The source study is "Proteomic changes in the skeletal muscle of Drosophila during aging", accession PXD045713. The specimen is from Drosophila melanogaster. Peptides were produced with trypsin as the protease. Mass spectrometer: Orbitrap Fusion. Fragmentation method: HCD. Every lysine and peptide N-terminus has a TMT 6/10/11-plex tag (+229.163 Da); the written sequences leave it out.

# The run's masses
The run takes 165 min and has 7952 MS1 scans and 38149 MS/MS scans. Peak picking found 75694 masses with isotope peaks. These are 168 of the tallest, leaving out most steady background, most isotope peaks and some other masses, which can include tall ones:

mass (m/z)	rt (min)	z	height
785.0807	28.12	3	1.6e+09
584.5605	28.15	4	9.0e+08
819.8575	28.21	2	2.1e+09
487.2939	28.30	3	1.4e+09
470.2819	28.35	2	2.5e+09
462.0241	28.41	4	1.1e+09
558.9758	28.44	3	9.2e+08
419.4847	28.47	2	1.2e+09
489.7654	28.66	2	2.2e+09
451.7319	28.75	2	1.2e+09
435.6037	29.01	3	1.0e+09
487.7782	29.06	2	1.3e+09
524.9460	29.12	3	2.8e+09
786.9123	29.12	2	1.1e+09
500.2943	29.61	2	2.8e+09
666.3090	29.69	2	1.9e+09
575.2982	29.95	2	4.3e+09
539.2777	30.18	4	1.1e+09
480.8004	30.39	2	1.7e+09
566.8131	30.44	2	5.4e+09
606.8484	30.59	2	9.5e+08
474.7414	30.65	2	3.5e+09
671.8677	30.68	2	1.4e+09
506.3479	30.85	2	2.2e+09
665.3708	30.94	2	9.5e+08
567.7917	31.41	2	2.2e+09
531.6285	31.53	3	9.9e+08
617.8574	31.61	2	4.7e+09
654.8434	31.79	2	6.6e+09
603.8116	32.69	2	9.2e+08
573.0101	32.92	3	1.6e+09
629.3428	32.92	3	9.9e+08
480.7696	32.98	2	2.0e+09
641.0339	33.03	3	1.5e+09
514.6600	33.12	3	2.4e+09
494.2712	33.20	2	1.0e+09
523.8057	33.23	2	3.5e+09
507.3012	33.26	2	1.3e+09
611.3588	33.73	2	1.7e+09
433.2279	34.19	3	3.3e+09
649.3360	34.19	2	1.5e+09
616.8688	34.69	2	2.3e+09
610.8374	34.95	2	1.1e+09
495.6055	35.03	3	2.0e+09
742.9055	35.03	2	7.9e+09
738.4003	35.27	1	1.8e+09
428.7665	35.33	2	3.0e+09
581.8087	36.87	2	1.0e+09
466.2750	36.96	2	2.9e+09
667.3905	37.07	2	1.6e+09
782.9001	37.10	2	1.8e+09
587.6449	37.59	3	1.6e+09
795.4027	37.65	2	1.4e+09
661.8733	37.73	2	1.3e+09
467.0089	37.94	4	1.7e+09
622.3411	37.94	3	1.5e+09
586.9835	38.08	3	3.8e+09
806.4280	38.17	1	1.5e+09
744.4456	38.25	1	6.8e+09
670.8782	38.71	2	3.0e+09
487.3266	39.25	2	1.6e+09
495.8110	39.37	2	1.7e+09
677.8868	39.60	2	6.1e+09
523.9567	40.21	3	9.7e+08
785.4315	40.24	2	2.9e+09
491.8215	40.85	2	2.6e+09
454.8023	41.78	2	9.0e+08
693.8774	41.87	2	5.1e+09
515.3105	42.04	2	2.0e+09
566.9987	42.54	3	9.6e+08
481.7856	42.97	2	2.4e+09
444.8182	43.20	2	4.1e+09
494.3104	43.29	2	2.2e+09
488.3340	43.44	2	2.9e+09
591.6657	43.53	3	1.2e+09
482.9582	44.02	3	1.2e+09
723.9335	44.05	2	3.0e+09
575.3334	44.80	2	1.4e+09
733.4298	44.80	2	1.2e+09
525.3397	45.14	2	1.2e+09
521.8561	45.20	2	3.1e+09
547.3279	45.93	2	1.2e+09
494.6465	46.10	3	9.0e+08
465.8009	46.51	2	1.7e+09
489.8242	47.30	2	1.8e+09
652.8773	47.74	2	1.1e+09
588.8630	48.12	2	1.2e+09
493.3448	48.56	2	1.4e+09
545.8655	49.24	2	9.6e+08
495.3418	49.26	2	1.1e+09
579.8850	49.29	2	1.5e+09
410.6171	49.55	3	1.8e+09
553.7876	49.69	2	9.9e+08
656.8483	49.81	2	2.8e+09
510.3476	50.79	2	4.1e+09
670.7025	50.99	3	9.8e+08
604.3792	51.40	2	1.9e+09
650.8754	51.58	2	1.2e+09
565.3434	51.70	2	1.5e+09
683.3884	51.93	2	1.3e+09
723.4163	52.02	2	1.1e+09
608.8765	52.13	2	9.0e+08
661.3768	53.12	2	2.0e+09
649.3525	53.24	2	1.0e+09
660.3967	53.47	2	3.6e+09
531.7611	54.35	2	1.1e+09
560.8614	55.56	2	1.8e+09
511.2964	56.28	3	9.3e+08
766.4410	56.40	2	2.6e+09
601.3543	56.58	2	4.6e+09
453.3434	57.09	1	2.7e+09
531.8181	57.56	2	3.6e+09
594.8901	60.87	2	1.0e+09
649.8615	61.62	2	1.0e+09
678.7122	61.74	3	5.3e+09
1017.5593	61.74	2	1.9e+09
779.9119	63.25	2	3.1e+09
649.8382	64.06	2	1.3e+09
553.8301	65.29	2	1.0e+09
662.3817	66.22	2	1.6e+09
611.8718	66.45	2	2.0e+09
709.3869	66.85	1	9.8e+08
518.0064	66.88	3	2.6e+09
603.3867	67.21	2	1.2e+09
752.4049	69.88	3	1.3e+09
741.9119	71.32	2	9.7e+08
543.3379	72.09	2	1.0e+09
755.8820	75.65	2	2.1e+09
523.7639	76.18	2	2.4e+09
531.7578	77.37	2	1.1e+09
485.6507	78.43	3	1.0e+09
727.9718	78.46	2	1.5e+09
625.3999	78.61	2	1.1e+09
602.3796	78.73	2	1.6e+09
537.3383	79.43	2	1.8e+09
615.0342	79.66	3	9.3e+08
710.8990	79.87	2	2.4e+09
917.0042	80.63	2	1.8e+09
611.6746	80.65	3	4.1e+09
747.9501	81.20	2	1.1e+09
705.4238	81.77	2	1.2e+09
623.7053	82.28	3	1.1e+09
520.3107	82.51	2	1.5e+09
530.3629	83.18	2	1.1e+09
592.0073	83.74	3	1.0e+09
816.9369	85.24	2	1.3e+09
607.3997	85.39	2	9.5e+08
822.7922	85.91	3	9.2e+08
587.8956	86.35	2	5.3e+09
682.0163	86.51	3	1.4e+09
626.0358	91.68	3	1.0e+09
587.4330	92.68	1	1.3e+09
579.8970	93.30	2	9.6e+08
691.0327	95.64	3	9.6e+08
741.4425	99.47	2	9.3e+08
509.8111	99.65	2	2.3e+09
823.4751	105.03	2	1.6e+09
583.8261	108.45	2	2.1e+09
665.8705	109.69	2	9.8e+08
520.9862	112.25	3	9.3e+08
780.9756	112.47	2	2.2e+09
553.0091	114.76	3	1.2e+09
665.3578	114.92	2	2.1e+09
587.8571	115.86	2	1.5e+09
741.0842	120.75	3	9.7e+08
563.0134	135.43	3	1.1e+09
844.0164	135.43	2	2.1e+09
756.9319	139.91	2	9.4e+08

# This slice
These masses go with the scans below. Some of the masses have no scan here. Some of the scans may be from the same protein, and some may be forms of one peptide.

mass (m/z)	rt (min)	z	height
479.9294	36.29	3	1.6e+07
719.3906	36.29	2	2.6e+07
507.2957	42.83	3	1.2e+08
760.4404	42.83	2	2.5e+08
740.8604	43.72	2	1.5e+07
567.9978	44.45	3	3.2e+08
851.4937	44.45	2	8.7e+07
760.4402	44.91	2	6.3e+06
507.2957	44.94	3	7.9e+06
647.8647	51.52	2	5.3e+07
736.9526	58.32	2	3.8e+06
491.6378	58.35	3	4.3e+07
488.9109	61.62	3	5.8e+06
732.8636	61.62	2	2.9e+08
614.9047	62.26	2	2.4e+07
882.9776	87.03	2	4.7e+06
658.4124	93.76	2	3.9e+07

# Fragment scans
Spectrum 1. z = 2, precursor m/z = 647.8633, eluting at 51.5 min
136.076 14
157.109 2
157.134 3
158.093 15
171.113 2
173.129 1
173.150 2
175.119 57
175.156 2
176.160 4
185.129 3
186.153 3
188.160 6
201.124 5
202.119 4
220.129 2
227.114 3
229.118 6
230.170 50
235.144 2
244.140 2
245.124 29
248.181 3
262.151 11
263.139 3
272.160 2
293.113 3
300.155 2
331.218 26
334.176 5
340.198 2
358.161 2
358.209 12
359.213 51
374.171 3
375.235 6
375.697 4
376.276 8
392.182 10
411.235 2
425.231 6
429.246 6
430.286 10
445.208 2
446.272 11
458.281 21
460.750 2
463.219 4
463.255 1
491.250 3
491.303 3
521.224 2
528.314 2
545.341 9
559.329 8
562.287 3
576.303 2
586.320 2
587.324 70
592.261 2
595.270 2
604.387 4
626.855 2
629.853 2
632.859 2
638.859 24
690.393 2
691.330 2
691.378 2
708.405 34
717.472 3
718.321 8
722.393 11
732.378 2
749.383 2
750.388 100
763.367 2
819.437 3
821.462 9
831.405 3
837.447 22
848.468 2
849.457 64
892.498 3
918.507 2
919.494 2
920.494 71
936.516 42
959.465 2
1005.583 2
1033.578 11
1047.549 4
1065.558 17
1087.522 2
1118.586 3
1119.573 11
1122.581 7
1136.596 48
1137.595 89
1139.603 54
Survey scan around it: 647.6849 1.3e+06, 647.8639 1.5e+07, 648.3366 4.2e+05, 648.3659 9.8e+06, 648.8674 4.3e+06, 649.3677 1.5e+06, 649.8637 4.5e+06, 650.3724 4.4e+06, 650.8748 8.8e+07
Matched peaks: 175.119 = y1 +R, 262.151 = y2 +S, 375.235 = y3 +L, 446.272 = y4 +A, 545.341 = y5 +V, 708.405 = y6 +Y, 837.447 = y7 +E, 936.516 = y8 +V, 359.213 = b1 +E, 458.281 = b2 +V, 587.324 = b3 +E, 750.388 = b4 +Y, 849.457 = b5 +V, 920.494 = b6 +A, 1033.578 = b7 +L, 157.109 = y1-H2O, 158.093 = y1-NH3, 244.140 = y2-H2O, 245.124 = y2-NH3, 358.209 = y3-NH3, 429.246 = y4-NH3, 528.314 = y5-NH3, 690.393 = y6-H2O, 691.378 = y6-NH3, 819.437 = y7-H2O, 918.507 = y8-H2O, 919.494 = y8-NH3, 732.378 = b4-H2O, 331.218 = a1, 430.286 = a2, 559.329 = a3, 722.393 = a4, 821.462 = a5, 892.498 = a6, 1005.583 = a7, 638.859 = parent-H2O++, 157.134 = int AL-CO, 171.113 = int VA, 173.129 = int LS-CO, 185.129 = int AL, 201.124 = int LS, 229.118 = int VE, 235.144 = int YV-CO, 263.139 = int YV, 272.160 = int ALS, 293.113 = int EY, 334.176 = int YVA, 374.171 = int VEY-H2O, 392.182 = int VEY, 463.219 = int EYVA, 491.250 = int VEYV, 136.076 = immonium Y, 230.170 = intact tag
Candidate: EVEYVALSR (0.99)
Protein: von Willebrand factor A domain-containing protein 8 (c12.2, M9PHH0)

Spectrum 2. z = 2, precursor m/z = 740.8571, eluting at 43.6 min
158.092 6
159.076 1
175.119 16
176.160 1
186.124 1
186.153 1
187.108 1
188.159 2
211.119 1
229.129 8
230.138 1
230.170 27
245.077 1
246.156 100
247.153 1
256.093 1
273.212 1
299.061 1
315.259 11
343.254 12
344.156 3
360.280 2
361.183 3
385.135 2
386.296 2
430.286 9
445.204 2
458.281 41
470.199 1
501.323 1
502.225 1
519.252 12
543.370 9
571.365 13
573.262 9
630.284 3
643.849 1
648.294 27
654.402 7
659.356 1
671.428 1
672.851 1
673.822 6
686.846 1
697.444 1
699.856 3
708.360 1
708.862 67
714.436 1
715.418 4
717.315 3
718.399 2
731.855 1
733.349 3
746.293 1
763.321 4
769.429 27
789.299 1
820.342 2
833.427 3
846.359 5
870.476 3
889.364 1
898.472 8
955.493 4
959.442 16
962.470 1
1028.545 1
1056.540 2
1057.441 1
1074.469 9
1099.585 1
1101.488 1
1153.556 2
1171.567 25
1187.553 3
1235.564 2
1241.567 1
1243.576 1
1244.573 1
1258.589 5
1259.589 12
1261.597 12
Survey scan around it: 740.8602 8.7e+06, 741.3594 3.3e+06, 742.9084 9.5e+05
Matched peaks: 175.119 = y1 +R, 246.156 = y2 +A, 361.183 = y3 +D, 519.252 = y5 +GT, 648.294 = y6 +E, 763.321 = y7 +D, 343.254 = b1 +L, 458.281 = b2 +D, 571.365 = b3 +L, 718.399 = b4 +M[Oxidation], 833.427 = b5 +D, 962.470 = b6 +E, 1235.564 = b9 +GTD, 158.092 = y1-NH3, 229.129 = y2-NH3, 344.156 = y3-NH3, 445.204 = y4-NH3, 502.225 = y5-NH3, 630.284 = y6-H2O, 746.293 = y7-NH3, 846.359 = y8-CH4SO, 959.442 = y9-CH4SO, 1074.469 = y10-CH4SO, 654.402 = b4-CH4SO, 769.429 = b5-CH4SO, 898.472 = b6-CH4SO, 955.493 = b7-CH4SO, 1056.540 = b8-CH4SO, 1171.567 = b9-CH4SO, 315.259 = a1, 430.286 = a2, 543.370 = a3, 708.862 = parent-CH4SO++, 731.855 = parent-H2O++, 159.076 = int GT, 245.077 = int DE, 230.170 = intact tag
Candidate: LDLM[Oxidation]DEGTDAR (0.90)
Protein: Dynamin (shi, P27619)

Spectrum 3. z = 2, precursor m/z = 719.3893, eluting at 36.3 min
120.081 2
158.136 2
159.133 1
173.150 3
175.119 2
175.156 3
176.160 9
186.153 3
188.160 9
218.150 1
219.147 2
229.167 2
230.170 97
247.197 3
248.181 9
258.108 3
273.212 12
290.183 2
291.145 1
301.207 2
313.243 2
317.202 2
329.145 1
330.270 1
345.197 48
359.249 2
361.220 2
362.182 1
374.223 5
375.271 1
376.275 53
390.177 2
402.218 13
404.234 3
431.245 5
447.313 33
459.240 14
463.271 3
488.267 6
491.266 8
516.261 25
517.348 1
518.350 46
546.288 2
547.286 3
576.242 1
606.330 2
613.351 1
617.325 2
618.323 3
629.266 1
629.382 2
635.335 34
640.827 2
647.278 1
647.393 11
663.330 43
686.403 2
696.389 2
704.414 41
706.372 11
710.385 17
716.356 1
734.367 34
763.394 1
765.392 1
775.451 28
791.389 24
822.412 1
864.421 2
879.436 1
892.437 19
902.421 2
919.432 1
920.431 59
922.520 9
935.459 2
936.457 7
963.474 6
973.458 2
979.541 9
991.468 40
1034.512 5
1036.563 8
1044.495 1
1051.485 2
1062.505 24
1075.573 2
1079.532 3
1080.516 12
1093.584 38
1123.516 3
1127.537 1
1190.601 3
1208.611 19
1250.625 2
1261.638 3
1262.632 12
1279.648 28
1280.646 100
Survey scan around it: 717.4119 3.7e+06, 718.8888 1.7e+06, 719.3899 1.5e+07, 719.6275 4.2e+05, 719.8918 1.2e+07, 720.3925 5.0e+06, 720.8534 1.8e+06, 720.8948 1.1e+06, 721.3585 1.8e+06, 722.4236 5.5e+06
Matched peaks: 376.275 = y1 +K, 447.313 = y2 +A, 518.350 = y3 +A, 647.393 = y4 +E, 704.414 = y5 +G, 775.451 = y6 +A, 922.520 = y7 +F, 979.541 = y8 +G, 1036.563 = y9 +G, 1093.584 = y10 +G, 345.197 = b1 +D, 402.218 = b2 +G, 459.240 = b3 +G, 516.261 = b4 +G, 663.330 = b5 +F, 734.367 = b6 +A, 791.389 = b7 +G, 920.431 = b8 +E, 991.468 = b9 +A, 1062.505 = b10 +A, 359.249 = y1-NH3, 629.382 = y4-H2O, 686.403 = y5-H2O, 1075.573 = y10-H2O, 716.356 = b6-H2O, 902.421 = b8-H2O, 973.458 = b9-H2O, 1044.495 = b10-H2O, 317.202 = a1, 374.223 = a2, 431.245 = a3, 488.267 = a4, 635.335 = a5, 706.372 = a6, 763.394 = a7, 892.437 = a8, 963.474 = a9, 1034.512 = a10, 710.385 = parent-H2O++, 258.108 = int AGE, 329.145 = int AGEA, 120.081 = immonium F, 230.170 = intact tag
Candidate: DGGGFAGEAAK (0.99)
Protein: GH02075p (Tspo, Q9VPR1)

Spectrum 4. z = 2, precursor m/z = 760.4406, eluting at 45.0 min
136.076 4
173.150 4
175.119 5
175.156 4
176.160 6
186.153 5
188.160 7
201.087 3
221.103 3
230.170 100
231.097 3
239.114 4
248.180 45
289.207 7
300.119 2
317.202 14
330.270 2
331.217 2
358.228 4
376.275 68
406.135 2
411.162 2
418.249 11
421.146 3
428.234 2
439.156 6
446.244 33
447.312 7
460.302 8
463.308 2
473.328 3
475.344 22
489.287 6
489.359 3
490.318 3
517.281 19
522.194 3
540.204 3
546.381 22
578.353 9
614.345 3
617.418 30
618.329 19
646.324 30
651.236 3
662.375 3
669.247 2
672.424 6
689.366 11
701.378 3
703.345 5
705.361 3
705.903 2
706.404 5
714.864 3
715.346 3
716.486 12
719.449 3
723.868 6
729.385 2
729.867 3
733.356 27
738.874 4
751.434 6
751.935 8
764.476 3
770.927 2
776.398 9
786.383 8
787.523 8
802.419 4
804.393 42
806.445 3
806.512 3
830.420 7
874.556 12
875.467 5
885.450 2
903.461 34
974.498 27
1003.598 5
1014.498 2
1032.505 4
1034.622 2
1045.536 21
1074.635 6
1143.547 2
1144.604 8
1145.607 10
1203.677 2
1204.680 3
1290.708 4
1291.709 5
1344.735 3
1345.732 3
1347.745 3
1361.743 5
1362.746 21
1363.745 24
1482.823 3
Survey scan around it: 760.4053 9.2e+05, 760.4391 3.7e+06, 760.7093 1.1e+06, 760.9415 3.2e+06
Matched peaks: 376.275 = y1 +K, 489.359 = y2 +L, 617.418 = y3 +Q, 331.217 = b1 +T, 703.345 = b4 +ENE, 802.419 = b5 +V, 903.461 = b6 +T, 1144.604 = b8 +QL, 885.450 = b6-H2O, 1014.498 = b7-NH3, 875.467 = a6, 751.434 = parent-H2O++, 230.170 = intact tag, 751.935 = parent-H2O++ iso1, 1145.607 = b8 iso1
Candidate: TENEVTQLK (0.95)
Protein: LD44267p (Dmel\CG1105, Q9VI53)

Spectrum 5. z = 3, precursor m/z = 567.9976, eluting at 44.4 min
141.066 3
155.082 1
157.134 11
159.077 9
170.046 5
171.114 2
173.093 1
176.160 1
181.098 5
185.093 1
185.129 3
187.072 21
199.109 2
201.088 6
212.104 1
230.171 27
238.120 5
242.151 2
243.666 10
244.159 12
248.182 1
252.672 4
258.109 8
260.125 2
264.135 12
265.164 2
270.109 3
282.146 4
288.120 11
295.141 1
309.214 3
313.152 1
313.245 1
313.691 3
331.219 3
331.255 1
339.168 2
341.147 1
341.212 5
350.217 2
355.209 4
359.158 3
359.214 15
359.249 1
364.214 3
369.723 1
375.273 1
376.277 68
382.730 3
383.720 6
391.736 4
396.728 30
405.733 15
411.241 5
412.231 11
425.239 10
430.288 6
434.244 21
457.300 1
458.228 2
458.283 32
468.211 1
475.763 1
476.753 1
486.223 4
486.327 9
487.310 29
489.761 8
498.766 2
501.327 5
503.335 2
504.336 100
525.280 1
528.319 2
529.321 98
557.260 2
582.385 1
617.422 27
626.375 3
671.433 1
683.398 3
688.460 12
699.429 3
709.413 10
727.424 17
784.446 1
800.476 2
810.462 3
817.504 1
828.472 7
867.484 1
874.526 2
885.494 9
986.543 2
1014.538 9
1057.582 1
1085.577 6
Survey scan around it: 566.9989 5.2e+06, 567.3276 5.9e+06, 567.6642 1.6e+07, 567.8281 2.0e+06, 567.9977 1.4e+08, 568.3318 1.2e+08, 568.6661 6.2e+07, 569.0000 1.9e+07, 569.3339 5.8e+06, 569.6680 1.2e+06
Matched peaks: 376.277 = y1 +K, 504.336 = y2 +Q, 252.672 = y2++, 617.422 = y3 +I, 309.214 = y3++, 688.460 = y4 +A, 817.504 = y5 +E, 874.526 = y6 +G, 359.214 = b1 +E, 458.283 = b2 +V, 529.321 = b3 +A, 626.375 = b4 +P, 727.424 = b5 +T, 828.472 = b6 +T, 885.494 = b7 +G, 1014.538 = b8 +E, 1085.577 = b9 +A, 359.249 = y1-NH3, 486.327 = y2-H2O, 487.310 = y2-NH3, 244.159 = y2-NH3++, 671.433 = y4-NH3, 800.476 = y5-NH3, 709.413 = b5-H2O, 810.462 = b6-H2O, 867.484 = b7-H2O, 331.219 = a1, 430.288 = a2, 501.327 = a3, 699.429 = a5, 986.543 = a8, 1057.582 = a9, 141.066 = int TG-H2O, 157.134 = int AI-CO, 159.077 = int TG, 171.114 = int VA, 173.093 = int EA-CO, 181.098 = int PT-H2O, 185.129 = int AI, 187.072 = int GE, 199.109 = int PT, 201.088 = int EA, 242.151 = int IQ, 258.109 = int GEA, 260.125 = int TTG, 270.109 = int TGE-H2O, 288.120 = int TGE, 359.158 = int TGEA, 486.223 = int PTTGE, 557.260 = int PTTGEA, 230.171 = intact tag
Candidate: EVAPTTGEAIQK (0.99)
Protein: Charged multivesicular body protein 4 (shrb, Q8T0Q4)

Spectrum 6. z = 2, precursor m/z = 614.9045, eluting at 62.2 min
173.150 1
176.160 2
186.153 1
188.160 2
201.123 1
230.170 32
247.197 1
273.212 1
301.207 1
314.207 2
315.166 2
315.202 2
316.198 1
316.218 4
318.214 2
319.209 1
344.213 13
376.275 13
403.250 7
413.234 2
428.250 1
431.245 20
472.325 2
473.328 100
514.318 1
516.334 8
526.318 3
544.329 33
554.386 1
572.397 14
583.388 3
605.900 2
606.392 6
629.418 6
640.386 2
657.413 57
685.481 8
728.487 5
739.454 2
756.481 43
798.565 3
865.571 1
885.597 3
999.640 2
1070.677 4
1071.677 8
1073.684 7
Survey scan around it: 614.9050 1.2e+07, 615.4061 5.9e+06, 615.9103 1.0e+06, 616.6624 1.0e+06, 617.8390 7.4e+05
Matched peaks: 376.275 = y1 +K, 473.328 = y2 +P, 572.397 = y3 +V, 685.481 = y4 +L, 798.565 = y5 +L, 885.597 = y6 +S, 344.213 = b1 +N, 431.245 = b2 +S, 544.329 = b3 +L, 657.413 = b4 +L, 756.481 = b5 +V, 554.386 = y3-H2O, 413.234 = b2-H2O, 526.318 = b3-H2O, 640.386 = b4-NH3, 739.454 = b5-NH3, 316.218 = a1, 403.250 = a2, 516.334 = a3, 629.418 = a4, 728.487 = a5, 605.900 = parent-H2O++, 606.392 = parent-NH3++, 201.123 = int SL, 314.207 = int SLL, 230.170 = intact tag
Candidate: NSLLVPK (0.99)
Protein: Protein rogdi (rogdi, Q9VVE2)

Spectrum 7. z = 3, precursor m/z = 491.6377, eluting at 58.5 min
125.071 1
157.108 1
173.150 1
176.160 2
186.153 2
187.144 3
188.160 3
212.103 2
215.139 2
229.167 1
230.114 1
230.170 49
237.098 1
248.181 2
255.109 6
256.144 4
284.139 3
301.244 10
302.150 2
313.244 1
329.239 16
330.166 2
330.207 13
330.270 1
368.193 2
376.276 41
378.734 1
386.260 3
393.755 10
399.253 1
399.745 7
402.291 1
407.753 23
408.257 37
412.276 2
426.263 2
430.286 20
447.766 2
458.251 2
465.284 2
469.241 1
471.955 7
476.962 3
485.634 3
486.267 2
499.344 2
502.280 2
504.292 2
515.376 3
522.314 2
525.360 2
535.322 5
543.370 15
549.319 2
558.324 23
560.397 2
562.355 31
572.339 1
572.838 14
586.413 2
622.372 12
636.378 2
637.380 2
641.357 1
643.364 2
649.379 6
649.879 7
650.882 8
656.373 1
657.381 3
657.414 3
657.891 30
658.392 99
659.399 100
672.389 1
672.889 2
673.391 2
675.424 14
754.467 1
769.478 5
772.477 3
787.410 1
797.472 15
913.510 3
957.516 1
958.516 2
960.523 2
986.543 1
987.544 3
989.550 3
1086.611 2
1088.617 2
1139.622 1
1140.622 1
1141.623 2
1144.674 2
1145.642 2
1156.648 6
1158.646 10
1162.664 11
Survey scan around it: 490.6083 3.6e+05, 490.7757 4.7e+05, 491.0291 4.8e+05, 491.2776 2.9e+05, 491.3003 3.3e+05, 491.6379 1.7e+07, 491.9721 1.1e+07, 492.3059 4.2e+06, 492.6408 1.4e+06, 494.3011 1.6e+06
Matched peaks: 376.276 = y1 +K, 562.355 = y2 +W, 330.207 = y3++ +P, 408.257 = y4++ +R, 522.314 = y6++ +LD, 1144.674 = y7 +T, 572.838 = y7++, 329.239 = b1 +V, 430.286 = b2 +T, 543.370 = b3 +L, 658.392 = b4 +D, 407.753 = b5++ +R, 549.319 = b7++ +PW, 399.745 = y4-NH3++, 913.510 = y5-NH3, 412.276 = b2-H2O, 525.360 = b3-H2O, 797.472 = b5-NH3, 447.766 = b6-NH3++, 301.244 = a1, 402.291 = a2, 515.376 = a3, 485.634 = parent-H2O+++, 187.144 = int TL-CO, 215.139 = int TL, 256.144 = int PW-CO, 284.139 = int PW, 330.166 = int TLD, 486.267 = int TLDR, 230.170 = intact tag
Candidate: VTLDRPWK (0.99)
Protein: LD44267p (Dmel\CG1105, Q9VI53)

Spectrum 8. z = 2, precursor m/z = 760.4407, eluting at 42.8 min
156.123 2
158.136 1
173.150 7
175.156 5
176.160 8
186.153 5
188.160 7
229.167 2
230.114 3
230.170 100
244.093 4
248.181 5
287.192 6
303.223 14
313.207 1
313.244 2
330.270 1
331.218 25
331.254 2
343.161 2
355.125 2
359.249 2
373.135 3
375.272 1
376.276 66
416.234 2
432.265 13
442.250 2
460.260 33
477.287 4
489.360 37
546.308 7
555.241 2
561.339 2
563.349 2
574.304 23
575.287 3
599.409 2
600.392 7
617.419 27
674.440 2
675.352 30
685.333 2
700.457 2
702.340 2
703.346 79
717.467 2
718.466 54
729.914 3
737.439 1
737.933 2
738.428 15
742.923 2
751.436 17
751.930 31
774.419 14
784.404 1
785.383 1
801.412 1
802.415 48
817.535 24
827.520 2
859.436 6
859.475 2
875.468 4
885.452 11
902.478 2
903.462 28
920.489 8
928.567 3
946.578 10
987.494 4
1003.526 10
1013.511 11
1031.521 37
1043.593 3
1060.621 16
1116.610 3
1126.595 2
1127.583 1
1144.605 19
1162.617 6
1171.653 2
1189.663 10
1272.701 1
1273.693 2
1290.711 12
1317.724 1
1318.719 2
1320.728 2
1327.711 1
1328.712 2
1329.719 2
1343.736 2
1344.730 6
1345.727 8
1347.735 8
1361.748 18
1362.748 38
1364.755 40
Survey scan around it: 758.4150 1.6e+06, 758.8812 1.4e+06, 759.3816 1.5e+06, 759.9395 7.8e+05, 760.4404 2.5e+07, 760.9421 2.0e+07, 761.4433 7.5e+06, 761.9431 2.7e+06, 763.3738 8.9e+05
The same precursor as scan 4, but 2 min earlier. Shared peaks include that scan's b1, b4, b5, b6, b8, y1, y2 and y3.
Matched peaks: 376.276 = y1 +K, 489.360 = y2 +L, 617.419 = y3 +Q, 718.466 = y4 +T, 817.535 = y5 +V, 946.578 = y6 +E, 1060.621 = y7 +N, 1189.663 = y8 +E, 331.218 = b1 +T, 460.260 = b2 +E, 574.304 = b3 +N, 703.346 = b4 +E, 802.415 = b5 +V, 903.462 = b6 +T, 1031.521 = b7 +Q, 1144.605 = b8 +L, 359.249 = y1-NH3, 599.409 = y3-H2O, 600.392 = y3-NH3, 700.457 = y4-H2O, 928.567 = y6-H2O, 1043.593 = y7-NH3, 1171.653 = y8-H2O, 442.250 = b2-H2O, 685.333 = b4-H2O, 784.404 = b5-H2O, 785.383 = b5-NH3, 885.452 = b6-H2O, 1013.511 = b7-H2O, 1126.595 = b8-H2O, 1127.583 = b8-NH3, 303.223 = a1, 432.265 = a2, 546.308 = a3, 675.352 = a4, 774.419 = a5, 875.468 = a6, 1003.526 = a7, 1116.610 = a8, 751.436 = parent-H2O++, 751.930 = parent-NH3++, 230.114 = int TQ, 244.093 = int EN, 343.161 = int NEV, 355.125 = int ENE-H2O, 373.135 = int ENE, 230.170 = intact tag
Candidate: TENEVTQLK (0.99)
Protein: LD44267p (Dmel\CG1105, Q9VI53)

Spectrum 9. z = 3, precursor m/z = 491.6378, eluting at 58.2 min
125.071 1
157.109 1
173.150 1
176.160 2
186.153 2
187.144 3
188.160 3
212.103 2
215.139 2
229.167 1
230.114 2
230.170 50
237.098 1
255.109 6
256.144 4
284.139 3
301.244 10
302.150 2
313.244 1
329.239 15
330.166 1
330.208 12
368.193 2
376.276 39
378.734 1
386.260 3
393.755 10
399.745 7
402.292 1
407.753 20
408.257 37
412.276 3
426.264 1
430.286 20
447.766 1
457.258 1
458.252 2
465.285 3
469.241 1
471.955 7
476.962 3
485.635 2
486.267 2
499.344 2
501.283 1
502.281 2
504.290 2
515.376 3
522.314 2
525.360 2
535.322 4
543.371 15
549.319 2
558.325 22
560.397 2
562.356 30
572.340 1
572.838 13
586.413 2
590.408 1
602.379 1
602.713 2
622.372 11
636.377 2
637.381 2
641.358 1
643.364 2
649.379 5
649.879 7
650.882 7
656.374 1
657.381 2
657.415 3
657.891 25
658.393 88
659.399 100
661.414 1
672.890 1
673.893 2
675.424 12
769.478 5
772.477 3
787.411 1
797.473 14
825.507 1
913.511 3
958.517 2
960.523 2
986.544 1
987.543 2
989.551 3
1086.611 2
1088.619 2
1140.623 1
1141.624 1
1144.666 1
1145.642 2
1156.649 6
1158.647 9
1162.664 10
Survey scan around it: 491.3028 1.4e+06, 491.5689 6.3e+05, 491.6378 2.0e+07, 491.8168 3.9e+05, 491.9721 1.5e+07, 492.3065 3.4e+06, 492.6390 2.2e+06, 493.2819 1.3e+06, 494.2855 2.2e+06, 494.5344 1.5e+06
The same precursor as scan 7 and at about the same time. Shared peaks include that scan's b7++, y1, y2, y3++, y4++, y6++, y7 and y7++.
Matched peaks: 376.276 = y1 +K, 562.356 = y2 +W, 330.208 = y3++ +P, 408.257 = y4++ +R, 522.314 = y6++ +LD, 1144.666 = y7 +T, 572.838 = y7++, 329.239 = b1 +V, 430.286 = b2 +T, 543.371 = b3 +L, 658.393 = b4 +D, 407.753 = b5++ +R, 549.319 = b7++ +PW, 399.745 = y4-NH3++, 913.511 = y5-NH3, 457.258 = y5-NH3++, 412.276 = b2-H2O, 525.360 = b3-H2O, 797.473 = b5-NH3, 447.766 = b6-NH3++, 301.244 = a1, 402.292 = a2, 515.376 = a3, 485.635 = parent-H2O+++, 187.144 = int TL-CO, 215.139 = int TL, 256.144 = int PW-CO, 284.139 = int PW, 330.166 = int TLD, 486.267 = int TLDR, 230.170 = intact tag
Candidate: VTLDRPWK (0.99)
Protein: LD44267p (Dmel\CG1105, Q9VI53)

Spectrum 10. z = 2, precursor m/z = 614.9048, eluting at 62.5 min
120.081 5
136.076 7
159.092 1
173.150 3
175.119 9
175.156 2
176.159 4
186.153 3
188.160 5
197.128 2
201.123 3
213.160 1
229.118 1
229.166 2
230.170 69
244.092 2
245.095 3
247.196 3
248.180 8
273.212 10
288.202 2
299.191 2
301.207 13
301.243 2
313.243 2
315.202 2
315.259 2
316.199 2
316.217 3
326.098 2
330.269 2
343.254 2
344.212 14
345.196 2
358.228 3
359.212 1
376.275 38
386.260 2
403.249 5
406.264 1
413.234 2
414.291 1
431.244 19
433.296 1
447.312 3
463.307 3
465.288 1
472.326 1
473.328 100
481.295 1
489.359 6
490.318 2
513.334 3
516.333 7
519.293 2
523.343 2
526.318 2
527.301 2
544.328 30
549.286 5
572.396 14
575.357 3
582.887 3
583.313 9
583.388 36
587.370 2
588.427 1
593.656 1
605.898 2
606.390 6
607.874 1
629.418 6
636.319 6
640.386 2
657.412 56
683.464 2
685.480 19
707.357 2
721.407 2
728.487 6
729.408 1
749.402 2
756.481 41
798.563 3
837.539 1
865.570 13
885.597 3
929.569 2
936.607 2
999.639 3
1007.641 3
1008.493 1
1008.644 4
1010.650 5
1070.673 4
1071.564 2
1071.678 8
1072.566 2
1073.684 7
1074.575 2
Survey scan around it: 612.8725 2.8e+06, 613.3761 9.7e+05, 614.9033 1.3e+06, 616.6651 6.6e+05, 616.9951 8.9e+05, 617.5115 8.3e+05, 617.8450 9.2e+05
The same precursor as scan 6 and at about the same time. Recurring here: that scan's b4, b5, y1, y2, y3, y4, y5 and y6.
Matched peaks: 376.275 = y1 +K, 473.328 = y2 +P, 572.396 = y3 +V, 685.480 = y4 +L, 798.563 = y5 +L, 885.597 = y6 +S, 344.212 = b1 +N, 431.244 = b2 +S, 544.328 = b3 +L, 657.412 = b4 +L, 756.481 = b5 +V, 413.234 = b2-H2O, 526.318 = b3-H2O, 527.301 = b3-NH3, 640.386 = b4-NH3, 316.217 = a1, 403.249 = a2, 516.333 = a3, 629.418 = a4, 728.487 = a5, 605.898 = parent-H2O++, 606.390 = parent-NH3++, 197.128 = int VP, 201.123 = int SL, 213.160 = int LV, 230.170 = intact tag
Candidate: NSLLVPK (0.98)
Protein: Protein rogdi (rogdi, Q9VVE2)

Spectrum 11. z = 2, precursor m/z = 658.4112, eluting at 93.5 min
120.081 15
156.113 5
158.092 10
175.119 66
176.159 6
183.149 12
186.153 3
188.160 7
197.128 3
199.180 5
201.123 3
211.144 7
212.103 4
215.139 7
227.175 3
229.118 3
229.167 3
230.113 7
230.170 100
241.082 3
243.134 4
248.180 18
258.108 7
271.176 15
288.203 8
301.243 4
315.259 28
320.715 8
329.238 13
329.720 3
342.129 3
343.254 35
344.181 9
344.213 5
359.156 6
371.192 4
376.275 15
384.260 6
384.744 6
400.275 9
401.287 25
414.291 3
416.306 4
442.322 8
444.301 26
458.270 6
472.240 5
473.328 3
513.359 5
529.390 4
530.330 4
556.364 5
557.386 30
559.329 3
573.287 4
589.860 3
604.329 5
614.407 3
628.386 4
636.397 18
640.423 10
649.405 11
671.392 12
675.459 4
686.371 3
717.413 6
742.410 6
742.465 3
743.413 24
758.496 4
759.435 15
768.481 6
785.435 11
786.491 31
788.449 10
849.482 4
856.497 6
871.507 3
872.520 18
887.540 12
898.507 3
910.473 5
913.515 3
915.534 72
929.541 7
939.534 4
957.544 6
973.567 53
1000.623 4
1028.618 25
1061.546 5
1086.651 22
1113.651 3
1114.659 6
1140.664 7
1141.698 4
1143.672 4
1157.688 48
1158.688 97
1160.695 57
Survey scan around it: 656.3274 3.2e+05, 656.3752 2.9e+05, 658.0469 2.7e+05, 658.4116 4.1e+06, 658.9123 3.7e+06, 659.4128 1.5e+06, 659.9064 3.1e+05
Matched peaks: 175.119 = y1 +R, 288.203 = y2 +L, 401.287 = y3 +L, 530.330 = y4 +E, 759.435 = y6 +TQ, 872.520 = y7 +L, 973.567 = y8 +T, 343.254 = b1 +L, 444.301 = b2 +T, 557.386 = b3 +L, 786.491 = b5 +TQ, 915.534 = b6 +E, 1028.618 = b7 +L, 1141.698 = b8 +L, 158.092 = y1-NH3, 271.176 = y2-NH3, 384.260 = y3-NH3, 742.410 = y6-NH3, 640.423 = b4-H2O, 768.481 = b5-H2O, 898.507 = b6-NH3, 315.259 = a1, 416.306 = a2, 529.390 = a3, 758.496 = a5, 887.540 = a6, 1000.623 = a7, 649.405 = parent-H2O++, 197.128 = int TL-H2O, 199.180 = int LL-CO, 212.103 = int TQ-H2O, 215.139 = int TL, 227.175 = int LL, 230.113 = int TQ, 243.134 = int EL, 258.108 = int QE, 359.156 = int TQE, 371.192 = int QEL, 472.240 = int LTQE, 230.170 = intact tag
Candidate: LTLTQELLR (0.99)
Protein: von Willebrand factor A domain-containing protein 8 (c12.2, M9PHH0)

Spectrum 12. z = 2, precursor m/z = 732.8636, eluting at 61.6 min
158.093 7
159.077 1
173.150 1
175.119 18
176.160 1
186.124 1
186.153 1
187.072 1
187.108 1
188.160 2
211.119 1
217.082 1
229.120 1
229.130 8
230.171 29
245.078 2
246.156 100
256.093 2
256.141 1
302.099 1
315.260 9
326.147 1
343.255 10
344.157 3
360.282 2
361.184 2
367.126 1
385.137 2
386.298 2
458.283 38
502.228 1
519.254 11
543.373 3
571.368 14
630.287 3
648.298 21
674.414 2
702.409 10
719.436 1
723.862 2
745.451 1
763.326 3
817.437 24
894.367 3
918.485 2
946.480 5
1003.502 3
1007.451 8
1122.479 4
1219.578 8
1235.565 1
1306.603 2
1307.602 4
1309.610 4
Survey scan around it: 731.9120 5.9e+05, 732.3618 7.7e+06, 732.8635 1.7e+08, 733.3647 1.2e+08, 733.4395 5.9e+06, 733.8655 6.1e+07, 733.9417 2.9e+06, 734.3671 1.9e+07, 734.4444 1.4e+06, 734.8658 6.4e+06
Against scan 2, the neutral mass is about 15.99 Da lighter. Shared peaks include scan 2's b2, b3, y1, y2, y3, y5, y6 and y7. Moved by the same mass: scan 2's b4 to 702.409, b5 to 817.437, b6 to 946.480, b9 to 1219.578.
Matched peaks: 175.119 = y1 +R, 246.156 = y2 +A, 361.184 = y3 +D, 519.254 = y5 +GT, 648.298 = y6 +E, 763.326 = y7 +D, 894.367 = y8 +M, 1007.451 = y9 +L, 1122.479 = y10 +D, 343.255 = b1 +L, 458.283 = b2 +D, 571.368 = b3 +L, 702.409 = b4 +M, 817.437 = b5 +D, 946.480 = b6 +E, 1003.502 = b7 +G, 1219.578 = b9 +TD, 158.093 = y1-NH3, 229.130 = y2-NH3, 344.157 = y3-NH3, 502.228 = y5-NH3, 630.287 = y6-H2O, 315.260 = a1, 543.373 = a3, 674.414 = a4, 918.485 = a6, 723.862 = parent-H2O++, 159.077 = int GT, 187.072 = int EG, 217.082 = int TD, 229.120 = int DL, 245.078 = int DE, 302.099 = int DEG, 230.171 = intact tag
Candidate: LDLMDEGTDAR (0.99)
Protein: Dynamin (shi, P27619)

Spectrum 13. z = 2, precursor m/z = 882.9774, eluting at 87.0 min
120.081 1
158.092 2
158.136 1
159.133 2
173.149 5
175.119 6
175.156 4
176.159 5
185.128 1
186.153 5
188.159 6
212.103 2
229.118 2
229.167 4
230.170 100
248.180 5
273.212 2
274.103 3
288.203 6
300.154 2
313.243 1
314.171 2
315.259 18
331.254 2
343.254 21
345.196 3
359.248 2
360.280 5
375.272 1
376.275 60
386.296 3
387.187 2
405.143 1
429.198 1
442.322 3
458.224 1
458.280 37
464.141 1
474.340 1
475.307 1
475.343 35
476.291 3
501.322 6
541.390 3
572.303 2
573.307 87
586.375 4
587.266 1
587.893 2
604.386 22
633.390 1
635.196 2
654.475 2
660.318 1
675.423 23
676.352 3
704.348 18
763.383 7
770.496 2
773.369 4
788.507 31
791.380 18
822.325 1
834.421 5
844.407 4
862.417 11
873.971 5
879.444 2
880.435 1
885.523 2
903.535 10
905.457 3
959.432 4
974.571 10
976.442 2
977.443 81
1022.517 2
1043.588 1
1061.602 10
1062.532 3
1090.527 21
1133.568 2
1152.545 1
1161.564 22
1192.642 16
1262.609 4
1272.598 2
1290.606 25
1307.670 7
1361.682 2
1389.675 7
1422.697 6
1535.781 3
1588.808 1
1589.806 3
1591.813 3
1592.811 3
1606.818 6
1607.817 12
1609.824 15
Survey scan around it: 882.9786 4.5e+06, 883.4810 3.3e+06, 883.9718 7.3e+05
Matched peaks: 376.275 = y1 +K, 475.343 = y2 +V, 604.386 = y3 +E, 675.423 = y4 +A, 788.507 = y5 +L, 903.535 = y6 +D, 974.571 = y7 +A, 1061.602 = y8 +S, 1192.642 = y9 +M, 1307.670 = y10 +D, 1422.697 = y11 +D, 343.254 = b1 +L, 458.280 = b2 +D, 573.307 = b3 +D, 704.348 = b4 +M, 791.380 = b5 +S, 862.417 = b6 +A, 977.443 = b7 +D, 1090.527 = b8 +L, 1161.564 = b9 +A, 1290.606 = b10 +E, 1389.675 = b11 +V, 359.248 = y1-NH3, 586.375 = y3-H2O, 770.496 = y5-H2O, 885.523 = y6-H2O, 1043.588 = y8-H2O, 773.369 = b5-H2O, 844.407 = b6-H2O, 959.432 = b7-H2O, 1272.598 = b10-H2O, 315.259 = a1, 676.352 = a4, 763.383 = a5, 834.421 = a6, 1062.532 = a8, 1133.568 = a9, 1262.609 = a10, 1361.682 = a11, 873.971 = parent-H2O++, 185.128 = int LA, 229.118 = int DL, 274.103 = int SAD, 300.154 = int ADL, 314.171 = int LAE, 387.187 = int SADL, 405.143 = int DMSA, 429.198 = int DLAE, 230.170 = intact tag
Candidate: LDDMSADLAEVK (0.99)
Protein: ATP-binding cassette sub-family F member 2 (Dmel\CG9281, Q9VXR5)

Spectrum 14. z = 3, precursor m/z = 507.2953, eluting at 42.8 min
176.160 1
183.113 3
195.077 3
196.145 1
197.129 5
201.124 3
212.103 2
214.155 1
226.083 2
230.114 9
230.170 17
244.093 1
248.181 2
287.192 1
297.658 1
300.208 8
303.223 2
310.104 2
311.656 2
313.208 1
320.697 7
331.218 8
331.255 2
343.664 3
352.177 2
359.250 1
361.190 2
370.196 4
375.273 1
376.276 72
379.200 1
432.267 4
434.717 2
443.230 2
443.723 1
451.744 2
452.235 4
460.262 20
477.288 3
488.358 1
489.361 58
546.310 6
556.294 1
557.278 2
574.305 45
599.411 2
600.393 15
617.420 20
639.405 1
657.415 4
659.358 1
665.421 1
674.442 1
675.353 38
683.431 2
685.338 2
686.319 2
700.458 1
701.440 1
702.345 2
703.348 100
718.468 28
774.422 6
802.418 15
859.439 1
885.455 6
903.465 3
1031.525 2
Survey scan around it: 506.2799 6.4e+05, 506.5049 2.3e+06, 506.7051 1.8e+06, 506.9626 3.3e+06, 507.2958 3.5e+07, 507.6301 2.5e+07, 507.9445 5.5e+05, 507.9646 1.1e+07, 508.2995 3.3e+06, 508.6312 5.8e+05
The same neutral mass as scan 4, in a different charge state, but 2 min earlier. Recurring here: that scan's b1, b4, b5, b6, y1, y2 and y3.
Matched peaks: 376.276 = y1 +K, 489.361 = y2 +L, 617.420 = y3 +Q, 718.468 = y4 +T, 331.218 = b1 +T, 460.262 = b2 +E, 574.305 = b3 +N, 703.348 = b4 +E, 802.418 = b5 +V, 903.465 = b6 +T, 1031.525 = b7 +Q, 359.250 = y1-NH3, 599.411 = y3-H2O, 600.393 = y3-NH3, 700.458 = y4-H2O, 701.440 = y4-NH3, 556.294 = b3-H2O, 557.278 = b3-NH3, 685.338 = b4-H2O, 686.319 = b4-NH3, 885.455 = b6-H2O, 303.223 = a1, 432.267 = a2, 546.310 = a3, 675.353 = a4, 774.422 = a5, 183.113 = int VT-H2O, 201.124 = int VT, 212.103 = int TQ-H2O, 226.083 = int EN-H2O, 230.114 = int TQ, 244.093 = int EN, 230.170 = intact tag
Candidate: TENEVTQLK (0.99)
Protein: LD44267p (Dmel\CG1105, Q9VI53)

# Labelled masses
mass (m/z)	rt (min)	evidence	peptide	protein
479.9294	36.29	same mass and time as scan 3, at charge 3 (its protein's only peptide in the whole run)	DGGGFAGEAAK	Tspo (rests on one peptide)
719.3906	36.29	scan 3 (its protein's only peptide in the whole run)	DGGGFAGEAAK	Tspo (rests on one peptide)
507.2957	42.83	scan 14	TENEVTQLK	LD44267p (Q9VI53)
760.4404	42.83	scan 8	TENEVTQLK	LD44267p (Q9VI53)
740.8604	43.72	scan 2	LDLM[Oxidation]DEGTDAR	shi
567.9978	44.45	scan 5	EVAPTTGEAIQK	shrb
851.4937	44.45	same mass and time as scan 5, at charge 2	EVAPTTGEAIQK	shrb
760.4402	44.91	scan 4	TENEVTQLK	LD44267p (Q9VI53)
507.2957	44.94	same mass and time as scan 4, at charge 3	TENEVTQLK	LD44267p (Q9VI53)
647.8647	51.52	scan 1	EVEYVALSR	c12.2
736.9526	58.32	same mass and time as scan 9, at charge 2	VTLDRPWK	LD44267p (Q9VI53)
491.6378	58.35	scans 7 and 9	VTLDRPWK	LD44267p (Q9VI53)
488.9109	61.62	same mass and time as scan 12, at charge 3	LDLMDEGTDAR	shi
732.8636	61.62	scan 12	LDLMDEGTDAR	shi
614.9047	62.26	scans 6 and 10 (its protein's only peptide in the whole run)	NSLLVPK	rogdi (rests on one peptide)
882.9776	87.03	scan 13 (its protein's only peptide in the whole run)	LDDMSADLAEVK	ATP-binding cassette sub-family F member 2 (Q9VXR5) (rests on one peptide)
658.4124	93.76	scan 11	LTLTQELLR	c12.2

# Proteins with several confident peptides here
- Scans 1 and 11: 2 peptides of von Willebrand factor A domain-containing protein 8 (c12.2, M9PHH0). These scans cover residues 137-145 and 447-455 of its 1403 residues.
- Scans 4, 7, 8, 9 and 14: 2 peptides of LD44267p (Dmel\CG1105, Q9VI53). These scans cover residues 65-73 and 130-137 of its 422 residues.